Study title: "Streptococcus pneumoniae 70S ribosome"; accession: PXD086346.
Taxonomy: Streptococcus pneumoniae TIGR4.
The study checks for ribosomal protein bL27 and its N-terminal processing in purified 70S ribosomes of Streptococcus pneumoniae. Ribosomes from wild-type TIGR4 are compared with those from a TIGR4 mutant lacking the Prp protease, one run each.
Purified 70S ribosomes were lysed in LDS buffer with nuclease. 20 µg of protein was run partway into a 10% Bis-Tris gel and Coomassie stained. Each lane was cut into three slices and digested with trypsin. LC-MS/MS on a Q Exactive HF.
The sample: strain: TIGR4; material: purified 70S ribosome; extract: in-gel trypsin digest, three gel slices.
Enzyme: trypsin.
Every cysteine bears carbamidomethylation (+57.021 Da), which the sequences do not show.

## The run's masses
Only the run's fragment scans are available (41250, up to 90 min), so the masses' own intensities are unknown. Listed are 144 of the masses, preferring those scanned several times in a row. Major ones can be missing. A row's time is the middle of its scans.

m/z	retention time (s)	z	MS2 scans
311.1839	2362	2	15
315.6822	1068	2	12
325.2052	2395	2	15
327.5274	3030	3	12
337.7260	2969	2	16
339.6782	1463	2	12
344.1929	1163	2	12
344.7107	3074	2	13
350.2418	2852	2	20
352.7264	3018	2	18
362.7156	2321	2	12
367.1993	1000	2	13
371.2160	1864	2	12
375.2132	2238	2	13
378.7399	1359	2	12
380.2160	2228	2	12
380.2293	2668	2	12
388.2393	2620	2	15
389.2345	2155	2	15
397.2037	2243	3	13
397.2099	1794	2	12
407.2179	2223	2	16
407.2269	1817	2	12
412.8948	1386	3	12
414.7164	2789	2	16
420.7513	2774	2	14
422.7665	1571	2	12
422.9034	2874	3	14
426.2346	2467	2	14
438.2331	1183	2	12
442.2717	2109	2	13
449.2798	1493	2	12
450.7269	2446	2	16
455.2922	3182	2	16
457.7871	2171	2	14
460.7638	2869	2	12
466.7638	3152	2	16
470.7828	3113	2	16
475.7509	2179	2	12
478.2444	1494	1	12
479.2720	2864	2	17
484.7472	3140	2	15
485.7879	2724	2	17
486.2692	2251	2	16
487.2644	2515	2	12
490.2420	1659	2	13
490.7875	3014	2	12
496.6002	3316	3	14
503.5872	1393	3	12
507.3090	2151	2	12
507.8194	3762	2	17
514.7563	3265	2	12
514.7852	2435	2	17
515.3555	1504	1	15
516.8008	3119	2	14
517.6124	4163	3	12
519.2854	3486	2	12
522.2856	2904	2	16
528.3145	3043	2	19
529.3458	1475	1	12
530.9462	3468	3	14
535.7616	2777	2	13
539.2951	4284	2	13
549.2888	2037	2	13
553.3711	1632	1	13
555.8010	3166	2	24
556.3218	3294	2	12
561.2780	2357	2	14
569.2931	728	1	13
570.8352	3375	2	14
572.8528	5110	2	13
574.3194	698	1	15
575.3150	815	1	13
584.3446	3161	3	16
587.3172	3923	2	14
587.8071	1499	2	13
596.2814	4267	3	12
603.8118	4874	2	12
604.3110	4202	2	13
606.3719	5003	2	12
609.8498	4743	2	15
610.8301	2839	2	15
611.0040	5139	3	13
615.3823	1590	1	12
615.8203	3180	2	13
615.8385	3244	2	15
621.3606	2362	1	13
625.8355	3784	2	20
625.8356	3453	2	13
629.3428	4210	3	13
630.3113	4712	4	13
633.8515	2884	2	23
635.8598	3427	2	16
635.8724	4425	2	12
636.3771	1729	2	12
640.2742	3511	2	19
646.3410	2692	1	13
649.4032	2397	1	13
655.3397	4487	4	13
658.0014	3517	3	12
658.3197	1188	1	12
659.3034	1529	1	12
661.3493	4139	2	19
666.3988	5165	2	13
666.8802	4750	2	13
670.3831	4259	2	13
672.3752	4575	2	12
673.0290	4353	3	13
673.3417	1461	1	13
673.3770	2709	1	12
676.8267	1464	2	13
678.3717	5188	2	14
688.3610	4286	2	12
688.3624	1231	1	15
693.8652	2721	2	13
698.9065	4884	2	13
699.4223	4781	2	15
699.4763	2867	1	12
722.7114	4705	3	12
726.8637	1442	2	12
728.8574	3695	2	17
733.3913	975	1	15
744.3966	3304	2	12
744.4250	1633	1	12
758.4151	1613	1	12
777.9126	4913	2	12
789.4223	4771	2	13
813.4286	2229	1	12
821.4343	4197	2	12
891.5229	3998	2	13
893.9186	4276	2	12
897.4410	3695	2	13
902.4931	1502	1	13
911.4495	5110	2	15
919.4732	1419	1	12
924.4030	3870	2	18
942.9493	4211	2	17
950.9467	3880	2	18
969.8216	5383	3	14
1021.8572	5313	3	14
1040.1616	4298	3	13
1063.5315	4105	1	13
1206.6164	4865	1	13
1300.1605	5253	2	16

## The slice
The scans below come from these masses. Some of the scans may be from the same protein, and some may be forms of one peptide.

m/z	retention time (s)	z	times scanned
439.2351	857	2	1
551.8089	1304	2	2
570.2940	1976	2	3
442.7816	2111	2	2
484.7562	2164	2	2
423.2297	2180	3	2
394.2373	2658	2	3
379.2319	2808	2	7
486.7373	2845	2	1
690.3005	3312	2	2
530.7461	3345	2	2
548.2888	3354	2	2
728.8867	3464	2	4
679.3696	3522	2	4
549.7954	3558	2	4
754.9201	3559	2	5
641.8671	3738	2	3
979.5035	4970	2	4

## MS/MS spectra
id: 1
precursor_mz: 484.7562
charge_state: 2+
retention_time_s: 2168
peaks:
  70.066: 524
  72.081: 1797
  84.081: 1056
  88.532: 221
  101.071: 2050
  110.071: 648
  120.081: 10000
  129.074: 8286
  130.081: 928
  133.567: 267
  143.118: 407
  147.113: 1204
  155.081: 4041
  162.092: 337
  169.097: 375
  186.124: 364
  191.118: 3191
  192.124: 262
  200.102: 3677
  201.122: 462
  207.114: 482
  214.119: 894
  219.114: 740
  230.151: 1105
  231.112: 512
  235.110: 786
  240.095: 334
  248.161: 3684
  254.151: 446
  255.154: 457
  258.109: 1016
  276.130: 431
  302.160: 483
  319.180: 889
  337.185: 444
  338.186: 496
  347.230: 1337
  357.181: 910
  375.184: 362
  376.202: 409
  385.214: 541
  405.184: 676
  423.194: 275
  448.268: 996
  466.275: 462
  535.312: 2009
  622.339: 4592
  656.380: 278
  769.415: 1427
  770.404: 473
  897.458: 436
Peak assignments:
120.081	imm(F)
622.339	y6
248.161	y2
200.102	b3
191.118	int AF-CO
101.071	a2
535.312	y5
72.081	imm(V)
769.415	y7
347.230	y3
147.113	y1
230.151	y2-H2O
84.081	imm(K-NH3)
448.268	y4
235.110	int FS
219.114	int AF
385.214	y7++
207.114	int FS-CO
201.122	int TV
897.458	y9
376.202	y7-H2O++
Peptide: AGAFSSTVTK
Match probability: 99%
Competing matches: nothing close
Protein: Helicase (SP_0564, A0A0H2UNZ4)

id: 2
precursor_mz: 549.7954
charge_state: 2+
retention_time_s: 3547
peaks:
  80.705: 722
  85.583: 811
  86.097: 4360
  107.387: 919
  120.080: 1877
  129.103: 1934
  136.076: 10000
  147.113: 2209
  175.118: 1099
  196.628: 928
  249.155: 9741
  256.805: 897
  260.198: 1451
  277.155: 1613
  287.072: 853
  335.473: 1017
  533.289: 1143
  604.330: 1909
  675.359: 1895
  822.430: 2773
Peak assignments:
136.076	imm(Y)
249.155	a2
86.097	imm(L/I)
822.430	y8
147.113	y1
129.103	y1-H2O
604.330	y6
675.359	y7
120.080	imm(F)
277.155	b2
260.198	y2
533.289	y5
Peptide: YIFAASGELK
Match probability: 99%
Competing matches: nothing close
Protein: Lysozyme (lytC, A0A0H2XFA2)

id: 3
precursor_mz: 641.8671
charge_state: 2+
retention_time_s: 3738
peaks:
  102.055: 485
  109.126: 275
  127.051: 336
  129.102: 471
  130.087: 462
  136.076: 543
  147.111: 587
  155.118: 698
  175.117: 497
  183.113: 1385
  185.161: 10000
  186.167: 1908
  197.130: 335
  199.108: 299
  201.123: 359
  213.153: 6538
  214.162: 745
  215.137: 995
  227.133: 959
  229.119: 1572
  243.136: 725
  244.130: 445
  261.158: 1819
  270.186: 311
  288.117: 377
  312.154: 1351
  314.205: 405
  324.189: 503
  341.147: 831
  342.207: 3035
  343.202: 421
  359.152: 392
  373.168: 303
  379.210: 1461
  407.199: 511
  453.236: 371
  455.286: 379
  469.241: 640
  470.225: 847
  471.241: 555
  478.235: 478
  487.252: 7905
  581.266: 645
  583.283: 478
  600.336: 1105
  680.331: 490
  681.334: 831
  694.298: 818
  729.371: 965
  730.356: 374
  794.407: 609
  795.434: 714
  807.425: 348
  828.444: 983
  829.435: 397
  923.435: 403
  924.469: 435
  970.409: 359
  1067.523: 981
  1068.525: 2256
Peak assignments:
185.161	a2
487.252	y4
342.207	b3
261.158	y2
229.119	int VE
600.336	y5
215.137	int EI-CO
828.444	y7
729.371	y6
470.225	y4-NH3
341.147	int PEN
243.136	int EI
469.241	y4-H2O
147.111	y1
324.189	b3-H2O
102.055	imm(E)
129.102	y1-H2O
130.087	y1-NH3
244.130	y2-NH3
314.205	a3
455.286	b4
201.123	int VE-CO
373.168	y3-NH3
Peptide: LVEIVEIPENK
Match probability: 99%
Competing matches: nothing close
Protein: CTP synthase (pyrG, Q97S93)

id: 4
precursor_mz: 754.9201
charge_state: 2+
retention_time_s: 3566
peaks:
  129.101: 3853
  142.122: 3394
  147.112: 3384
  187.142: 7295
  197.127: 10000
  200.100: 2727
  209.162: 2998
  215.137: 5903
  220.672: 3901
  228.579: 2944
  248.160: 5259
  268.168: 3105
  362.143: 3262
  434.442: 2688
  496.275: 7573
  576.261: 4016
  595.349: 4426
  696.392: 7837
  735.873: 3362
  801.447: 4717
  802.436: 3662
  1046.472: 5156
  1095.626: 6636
Peak assignments:
197.127	b2-H2O
696.392	y6
496.275	y4
187.142	a2
215.137	b2
248.160	y2
595.349	y5
129.101	y1-H2O
147.112	y1
268.168	b3-H2O
200.100	int AQ
Peptide: LTAQTGQITVTFTK
Match probability: 99%
Competing matches: nothing close
Protein: Cytoskeleton protein RodZ (rodZ, Q8DMX7)

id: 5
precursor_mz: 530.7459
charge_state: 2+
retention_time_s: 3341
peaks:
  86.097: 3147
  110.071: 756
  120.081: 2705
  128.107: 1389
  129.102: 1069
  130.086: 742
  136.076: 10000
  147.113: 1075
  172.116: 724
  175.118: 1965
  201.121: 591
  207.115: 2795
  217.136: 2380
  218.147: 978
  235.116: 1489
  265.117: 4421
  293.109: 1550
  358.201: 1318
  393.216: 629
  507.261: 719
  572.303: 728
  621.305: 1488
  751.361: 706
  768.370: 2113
Peak assignments:
136.076	imm(Y)
265.117	a2
120.081	imm(F)
768.370	y6
175.118	y1
293.109	b2
621.305	y5
507.261	y4
393.216	y3
Peptide: YEFNNAFR
Match probability: 99%
Competing matches: nothing close
Protein: CTP synthase (pyrG, Q97S93)

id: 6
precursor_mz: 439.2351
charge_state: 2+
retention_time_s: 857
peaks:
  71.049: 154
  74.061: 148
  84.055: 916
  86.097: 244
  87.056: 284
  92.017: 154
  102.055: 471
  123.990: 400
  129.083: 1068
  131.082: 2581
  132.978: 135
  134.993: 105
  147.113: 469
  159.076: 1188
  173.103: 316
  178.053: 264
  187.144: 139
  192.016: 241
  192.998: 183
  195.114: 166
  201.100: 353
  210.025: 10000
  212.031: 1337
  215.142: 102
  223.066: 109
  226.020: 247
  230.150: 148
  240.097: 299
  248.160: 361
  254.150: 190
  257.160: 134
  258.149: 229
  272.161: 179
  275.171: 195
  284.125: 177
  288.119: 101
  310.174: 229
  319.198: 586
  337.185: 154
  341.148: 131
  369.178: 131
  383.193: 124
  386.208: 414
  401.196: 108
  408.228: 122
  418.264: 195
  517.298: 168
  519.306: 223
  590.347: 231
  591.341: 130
Peak assignments:
131.082	a2
159.076	b2
319.198	y3
102.055	imm(E)
147.113	y1
248.160	y2
590.347	y6
519.306	y5
418.264	y4
254.150	int ATV-H2O
272.161	int ATV
74.061	imm(T)
230.150	y2-H2O
341.148	b4-H2O
288.119	b3
Peptide: SAEATVATK
Match probability: 99%
Competing matches: nothing close
Protein: Cytoskeleton protein RodZ (rodZ, Q8DMX7)

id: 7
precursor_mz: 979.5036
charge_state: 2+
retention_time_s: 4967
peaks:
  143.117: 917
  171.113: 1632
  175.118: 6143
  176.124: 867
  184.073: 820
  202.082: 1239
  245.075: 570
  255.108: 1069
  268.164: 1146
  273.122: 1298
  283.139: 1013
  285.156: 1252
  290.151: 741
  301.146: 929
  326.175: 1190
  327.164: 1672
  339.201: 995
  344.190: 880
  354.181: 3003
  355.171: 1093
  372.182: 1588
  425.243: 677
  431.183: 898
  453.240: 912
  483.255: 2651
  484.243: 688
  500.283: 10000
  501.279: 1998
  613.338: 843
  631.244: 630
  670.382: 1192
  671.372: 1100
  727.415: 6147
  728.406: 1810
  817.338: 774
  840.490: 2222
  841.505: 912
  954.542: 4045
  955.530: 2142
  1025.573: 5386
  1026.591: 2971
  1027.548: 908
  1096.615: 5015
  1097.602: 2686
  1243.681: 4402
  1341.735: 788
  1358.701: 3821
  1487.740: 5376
Peak assignments:
500.283	y4
727.415	y7
175.118	y1
1025.573	y10
1487.740	y14
1096.615	y11
1243.681	y12
954.542	y9
1358.701	y13
354.181	b4-H2O
483.255	y4-NH3
840.490	y8
171.113	b2
372.182	b4
273.122	y2-NH3
285.156	b3
202.082	int NS
670.382	y6
268.164	int GLP
143.117	a2
453.240	b5-H2O
344.190	a4
176.124	y1 13C
613.338	y12-H2O++
184.073	int NS-H2O
290.151	y2
245.075	int ED
Peptide: VANSVEDFAANLGGLPLDR
Match probability: 99%
Competing matches: nothing close
Protein: Helicase (SP_0564, A0A0H2UNZ4)

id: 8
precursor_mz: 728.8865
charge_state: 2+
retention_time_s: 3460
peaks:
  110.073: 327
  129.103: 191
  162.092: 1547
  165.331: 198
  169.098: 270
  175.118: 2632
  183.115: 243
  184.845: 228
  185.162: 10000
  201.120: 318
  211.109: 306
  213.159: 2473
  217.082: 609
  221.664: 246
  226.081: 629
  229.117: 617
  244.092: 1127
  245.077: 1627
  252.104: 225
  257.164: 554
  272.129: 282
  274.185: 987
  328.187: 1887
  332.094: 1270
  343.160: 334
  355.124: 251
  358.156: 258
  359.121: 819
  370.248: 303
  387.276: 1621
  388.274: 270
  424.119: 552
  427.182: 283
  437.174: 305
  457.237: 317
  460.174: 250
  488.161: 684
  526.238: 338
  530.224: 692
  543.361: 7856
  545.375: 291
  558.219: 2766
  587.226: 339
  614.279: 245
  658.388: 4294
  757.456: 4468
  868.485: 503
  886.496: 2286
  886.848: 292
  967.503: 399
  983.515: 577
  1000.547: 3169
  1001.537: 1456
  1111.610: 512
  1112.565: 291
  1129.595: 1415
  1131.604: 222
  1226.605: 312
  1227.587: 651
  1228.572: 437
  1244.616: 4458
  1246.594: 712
Peak assignments:
185.162	a2
543.361	y5
757.456	y7
1244.616	y11
658.388	y6
1000.547	y9
175.118	y1
213.159	b2
886.496	y8
328.187	b3
245.077	int DE
387.276	y3
1129.595	y10
244.092	int EN
274.185	y2
359.121	int DEN
488.161	int DENE
1227.587	y11-NH3
226.081	int EN-H2O
229.117	int ID
217.082	int DE-CO
983.515	y9-NH3
257.164	y2-NH3
868.485	y8-H2O
343.160	int NEV
457.237	b4
1226.605	y11-H2O
370.248	y3-NH3
1112.565	y10-NH3
Peptide: VIDENEVDGVIVR
Match probability: 99%
Competing matches: nothing close
Protein: Lysozyme (lytC, A0A0H2XFA2)

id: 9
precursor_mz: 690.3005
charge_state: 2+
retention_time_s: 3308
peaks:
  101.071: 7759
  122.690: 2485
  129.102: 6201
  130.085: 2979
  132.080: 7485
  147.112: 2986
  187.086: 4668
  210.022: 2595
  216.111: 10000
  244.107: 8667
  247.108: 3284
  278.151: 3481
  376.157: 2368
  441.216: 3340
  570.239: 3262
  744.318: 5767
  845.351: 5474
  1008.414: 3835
Peak assignments:
216.111	a2
244.107	b2
101.071	imm(Q)
129.102	y1-H2O
744.318	y6
1008.414	y8
278.151	y2
441.216	y3
147.112	y1
130.085	y1-NH3
Peptide: GWQYTSSEYMK
Match probability: 99%
Competing matches: nothing close
Protein: Lysozyme (lytC, A0A0H2XFA2)

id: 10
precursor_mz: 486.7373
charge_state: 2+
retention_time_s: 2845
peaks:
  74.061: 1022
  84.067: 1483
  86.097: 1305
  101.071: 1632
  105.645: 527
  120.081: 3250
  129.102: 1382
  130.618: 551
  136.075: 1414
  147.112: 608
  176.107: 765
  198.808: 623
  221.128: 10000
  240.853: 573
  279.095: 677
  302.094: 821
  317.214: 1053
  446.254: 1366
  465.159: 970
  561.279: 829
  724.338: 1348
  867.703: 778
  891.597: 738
Peak assignments:
221.128	a2
120.081	imm(F)
136.075	imm(Y)
446.254	y4
724.338	y6
86.097	imm(L/I)
317.214	y3
74.061	a1
561.279	y5
302.094	int DEG
279.095	int YD
147.112	y1
Peptide: TFYDEGIK
Match probability: 99%
Competing matches: nothing close
Protein: Helicase (SP_0564, A0A0H2UNZ4)

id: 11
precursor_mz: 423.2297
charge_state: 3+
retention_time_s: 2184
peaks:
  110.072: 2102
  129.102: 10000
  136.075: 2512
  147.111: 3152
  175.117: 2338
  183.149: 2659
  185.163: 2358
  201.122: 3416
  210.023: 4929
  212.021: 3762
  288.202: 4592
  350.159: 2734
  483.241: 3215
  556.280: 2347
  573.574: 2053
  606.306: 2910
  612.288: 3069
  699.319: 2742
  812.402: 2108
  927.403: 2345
Peak assignments:
483.241	y4
612.288	y5
699.319	y6
350.159	y6++
175.117	y1
812.402	y7
110.072	imm(H)
Peptide: KVIDISEHNGR
Match probability: 99%
Competing matches: nothing close
Protein: Lysozyme (lytC, A0A0H2XFA2)

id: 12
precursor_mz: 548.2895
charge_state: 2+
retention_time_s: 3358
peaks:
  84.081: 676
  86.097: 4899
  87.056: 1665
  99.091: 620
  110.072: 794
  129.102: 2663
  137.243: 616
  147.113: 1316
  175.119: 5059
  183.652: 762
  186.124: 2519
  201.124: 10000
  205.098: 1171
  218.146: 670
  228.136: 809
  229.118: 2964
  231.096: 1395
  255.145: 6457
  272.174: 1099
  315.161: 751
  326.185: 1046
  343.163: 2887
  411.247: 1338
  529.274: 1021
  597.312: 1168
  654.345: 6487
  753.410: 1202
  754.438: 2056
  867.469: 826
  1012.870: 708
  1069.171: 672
Peak assignments:
201.124	a2
654.345	y5
175.119	y1
86.097	imm(L/I)
229.118	b2
343.163	b3
87.056	imm(N)
411.247	y3
753.410	y6
867.469	y7
228.136	int LN
110.072	imm(H)
315.161	a3
Peptide: DLNVGWVHR
Match probability: 99%
Competing matches: nothing close
Protein: Lysozyme (lytC, A0A0H2XFA2)

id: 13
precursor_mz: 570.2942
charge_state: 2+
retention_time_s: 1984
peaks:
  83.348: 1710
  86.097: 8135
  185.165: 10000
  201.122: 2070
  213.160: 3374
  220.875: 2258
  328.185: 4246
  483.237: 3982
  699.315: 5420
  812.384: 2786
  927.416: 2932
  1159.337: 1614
Compared with scan 11, this peptide measures about 128.09 Da lighter. Shared peaks include scan 11's y4, y6 and y7.
Peak assignments:
185.165	a2
86.097	imm(L/I)
699.315	y6
328.185	b3
483.237	y4
213.160	b2
927.416	y8
812.384	y7
201.122	int IS
Peptide: VIDISEHNGR
Match probability: 90%
Competing matches: nothing close
Protein: Lysozyme (lytC, A0A0H2XFA2)

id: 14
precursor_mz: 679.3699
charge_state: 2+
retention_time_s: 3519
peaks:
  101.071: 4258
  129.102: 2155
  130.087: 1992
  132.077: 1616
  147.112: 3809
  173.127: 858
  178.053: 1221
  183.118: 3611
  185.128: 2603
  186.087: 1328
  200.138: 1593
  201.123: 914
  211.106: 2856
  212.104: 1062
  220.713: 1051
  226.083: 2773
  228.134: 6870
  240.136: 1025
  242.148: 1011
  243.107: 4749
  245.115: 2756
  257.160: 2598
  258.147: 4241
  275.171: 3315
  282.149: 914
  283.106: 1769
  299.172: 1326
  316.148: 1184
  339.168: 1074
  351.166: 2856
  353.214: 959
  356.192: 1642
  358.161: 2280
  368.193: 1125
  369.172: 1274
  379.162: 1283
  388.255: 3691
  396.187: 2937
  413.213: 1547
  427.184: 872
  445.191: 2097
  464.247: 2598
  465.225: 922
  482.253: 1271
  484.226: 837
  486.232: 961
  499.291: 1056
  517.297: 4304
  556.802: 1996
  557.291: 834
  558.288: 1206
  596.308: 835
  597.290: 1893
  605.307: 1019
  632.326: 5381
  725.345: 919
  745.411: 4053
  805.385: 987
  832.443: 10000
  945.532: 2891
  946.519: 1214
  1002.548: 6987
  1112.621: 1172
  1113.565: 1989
Peak assignments:
832.443	y7
1002.548	y9
228.134	b2
632.326	y5
243.107	int NQ
517.297	y4
101.071	imm(Q)
258.147	y2-NH3
745.411	y6
147.112	y1
388.255	y3
275.171	y2
396.187	b4-NH3
945.532	y8
211.106	b2-NH3
257.160	y2-H2O
358.161	int LDE
129.102	y1-H2O
445.191	int SLDE
556.802	y10-H2O++
130.087	y1-NH3
1113.565	y10-NH3
356.192	b3
200.138	a2
413.213	b4
186.087	int QG
299.172	int QGL
316.148	int SLD
339.168	b3-NH3
499.291	y4-H2O
242.148	int LQ
201.123	int LS
173.127	int LS-CO
596.308	b6-NH3
557.291	y10-NH3++
Peptide: INQGLSLDELQK
Match probability: 99%
Competing matches: nothing close
Protein: Cytoskeleton protein RodZ (rodZ, Q8DMX7)

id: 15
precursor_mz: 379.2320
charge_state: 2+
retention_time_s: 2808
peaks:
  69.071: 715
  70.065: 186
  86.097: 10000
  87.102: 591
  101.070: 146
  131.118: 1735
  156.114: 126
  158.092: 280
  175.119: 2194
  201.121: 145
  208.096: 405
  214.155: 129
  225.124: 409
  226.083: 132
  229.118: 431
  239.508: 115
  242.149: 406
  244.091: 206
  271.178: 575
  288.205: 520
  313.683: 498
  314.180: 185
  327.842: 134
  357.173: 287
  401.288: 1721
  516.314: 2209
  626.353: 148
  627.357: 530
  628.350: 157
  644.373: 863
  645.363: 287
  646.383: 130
Peak assignments:
86.097	imm(L/I)
516.314	y4
175.119	y1
401.288	y3
271.178	y2-NH3
288.205	y2
229.118	int DL
242.149	b3
357.173	b4
158.092	y1-NH3
201.121	int DL-CO
214.155	a3
Peptide: GIADLIR
Match probability: 85%
Competing matches: none of these [15%]
Protein: Bacterial mobilization protein (SAMEA3390019_00559, A0A4I1R225)

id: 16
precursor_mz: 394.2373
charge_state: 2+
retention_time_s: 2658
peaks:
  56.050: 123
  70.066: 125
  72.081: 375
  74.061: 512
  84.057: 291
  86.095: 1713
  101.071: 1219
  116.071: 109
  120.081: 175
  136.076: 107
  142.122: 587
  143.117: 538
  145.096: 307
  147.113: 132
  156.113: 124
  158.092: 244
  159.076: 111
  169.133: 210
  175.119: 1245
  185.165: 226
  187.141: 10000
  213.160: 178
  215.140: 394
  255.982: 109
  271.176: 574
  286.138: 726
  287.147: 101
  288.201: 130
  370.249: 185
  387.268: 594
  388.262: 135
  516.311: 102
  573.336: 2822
Peak assignments:
187.141	a2
573.336	y5
86.095	imm(L/I)
175.119	y1
286.138	int GEV
387.268	y3
271.176	y2-NH3
74.061	a1
215.140	b2
72.081	imm(V)
158.092	y1-NH3
185.165	int VL-CO
370.249	y3-NH3
213.160	int VL
288.201	y2
516.311	y4
Peptide: TIGEVLR
Match probability: 99%
Competing matches: nothing close
Protein: Cytoskeleton protein RodZ (rodZ, Q8DMX7)

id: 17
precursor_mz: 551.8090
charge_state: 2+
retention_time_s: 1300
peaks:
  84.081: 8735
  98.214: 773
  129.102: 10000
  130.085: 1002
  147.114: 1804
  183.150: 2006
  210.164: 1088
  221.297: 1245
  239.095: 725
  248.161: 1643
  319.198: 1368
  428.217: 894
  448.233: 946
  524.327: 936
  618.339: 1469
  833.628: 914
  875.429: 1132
Peak assignments:
129.102	y1-H2O
84.081	imm(K-NH3)
147.114	y1
248.161	y2
618.339	y6
319.198	y3
210.164	b2-H2O
130.085	y1-NH3
448.233	y4
428.217	int VEQA
Peptide: KVEQAVEATK
Match probability: 99%
Competing matches: nothing close
Protein: Helicase (SP_0564, A0A0H2UNZ4)

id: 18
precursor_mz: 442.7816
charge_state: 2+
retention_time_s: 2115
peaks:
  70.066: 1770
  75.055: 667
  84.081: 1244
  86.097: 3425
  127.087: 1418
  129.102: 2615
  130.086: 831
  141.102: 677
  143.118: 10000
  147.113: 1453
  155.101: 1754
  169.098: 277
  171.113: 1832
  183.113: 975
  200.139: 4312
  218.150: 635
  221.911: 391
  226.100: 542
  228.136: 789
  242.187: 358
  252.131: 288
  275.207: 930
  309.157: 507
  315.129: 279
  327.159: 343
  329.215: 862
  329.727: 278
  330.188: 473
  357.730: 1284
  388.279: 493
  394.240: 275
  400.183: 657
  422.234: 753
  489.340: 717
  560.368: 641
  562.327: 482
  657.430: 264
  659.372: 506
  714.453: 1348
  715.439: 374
Peak assignments:
143.118	a2
200.139	a3
86.097	imm(L/I)
129.102	y1-H2O
171.113	b2
70.066	imm(P)
147.113	y1
714.453	y7
357.730	y7++
84.081	imm(K-NH3)
275.207	y2
329.215	y6++
130.086	y1-NH3
228.136	b3
489.340	y4
141.102	int PA-CO
560.368	y5
242.187	int IK
169.098	int PA
657.430	y6
Peptide: GIGPATIKK
Match probability: 99%
Competing matches: nothing close
Protein: Helicase (SP_0564, A0A0H2UNZ4)

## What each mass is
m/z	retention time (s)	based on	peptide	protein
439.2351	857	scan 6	SAEATVATK	rodZ
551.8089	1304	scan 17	KVEQAVEATK	Helicase (A0A0H2UNZ4)
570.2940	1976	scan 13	VIDISEHNGR	lytC
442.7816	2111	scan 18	GIGPATIKK	Helicase (A0A0H2UNZ4)
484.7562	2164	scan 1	AGAFSSTVTK	Helicase (A0A0H2UNZ4)
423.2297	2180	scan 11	KVIDISEHNGR	lytC
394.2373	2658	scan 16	TIGEVLR	rodZ
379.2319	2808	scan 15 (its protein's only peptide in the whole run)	GIADLIR	Bacterial mobilization protein (A0A4I1R225) (rests on one peptide)
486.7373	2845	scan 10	TFYDEGIK	Helicase (A0A0H2UNZ4)
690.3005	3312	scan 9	GWQYTSSEYMK	lytC
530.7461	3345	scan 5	YEFNNAFR	pyrG
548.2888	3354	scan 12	DLNVGWVHR	lytC
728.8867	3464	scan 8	VIDENEVDGVIVR	lytC
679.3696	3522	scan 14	INQGLSLDELQK	rodZ
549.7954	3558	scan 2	YIFAASGELK	lytC
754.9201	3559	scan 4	LTAQTGQITVTFTK	rodZ
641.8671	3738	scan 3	LVEIVEIPENK	pyrG
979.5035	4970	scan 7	VANSVEDFAANLGGLPLDR	Helicase (A0A0H2UNZ4)

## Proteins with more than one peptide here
- Scans 1, 7, 10, 17 and 18: 5 peptides of Helicase (SP_0564, A0A0H2UNZ4). These scans cover residues 18-27, 53-62, 68-86, 89-96 and 114-122 of its 131 residues.
- Scans 2, 8, 9, 11, 12 and 13: 6 peptides of Lysozyme (lytC, A0A0H2XFA2). These scans cover residues 250-259, 263-271, 292-302, 309-321 and 468-478 of its 490 residues.
- Scans 3 and 5: 2 peptides of CTP synthase (pyrG, Q97S93). These scans cover residues 465-472 and 491-501 of its 535 residues.
- Scans 4, 6, 14 and 16: 4 peptides of Cytoskeleton protein RodZ (rodZ, Q8DMX7). These scans cover residues 8-14, 18-29, 227-235 and 262-275 of its 276 residues.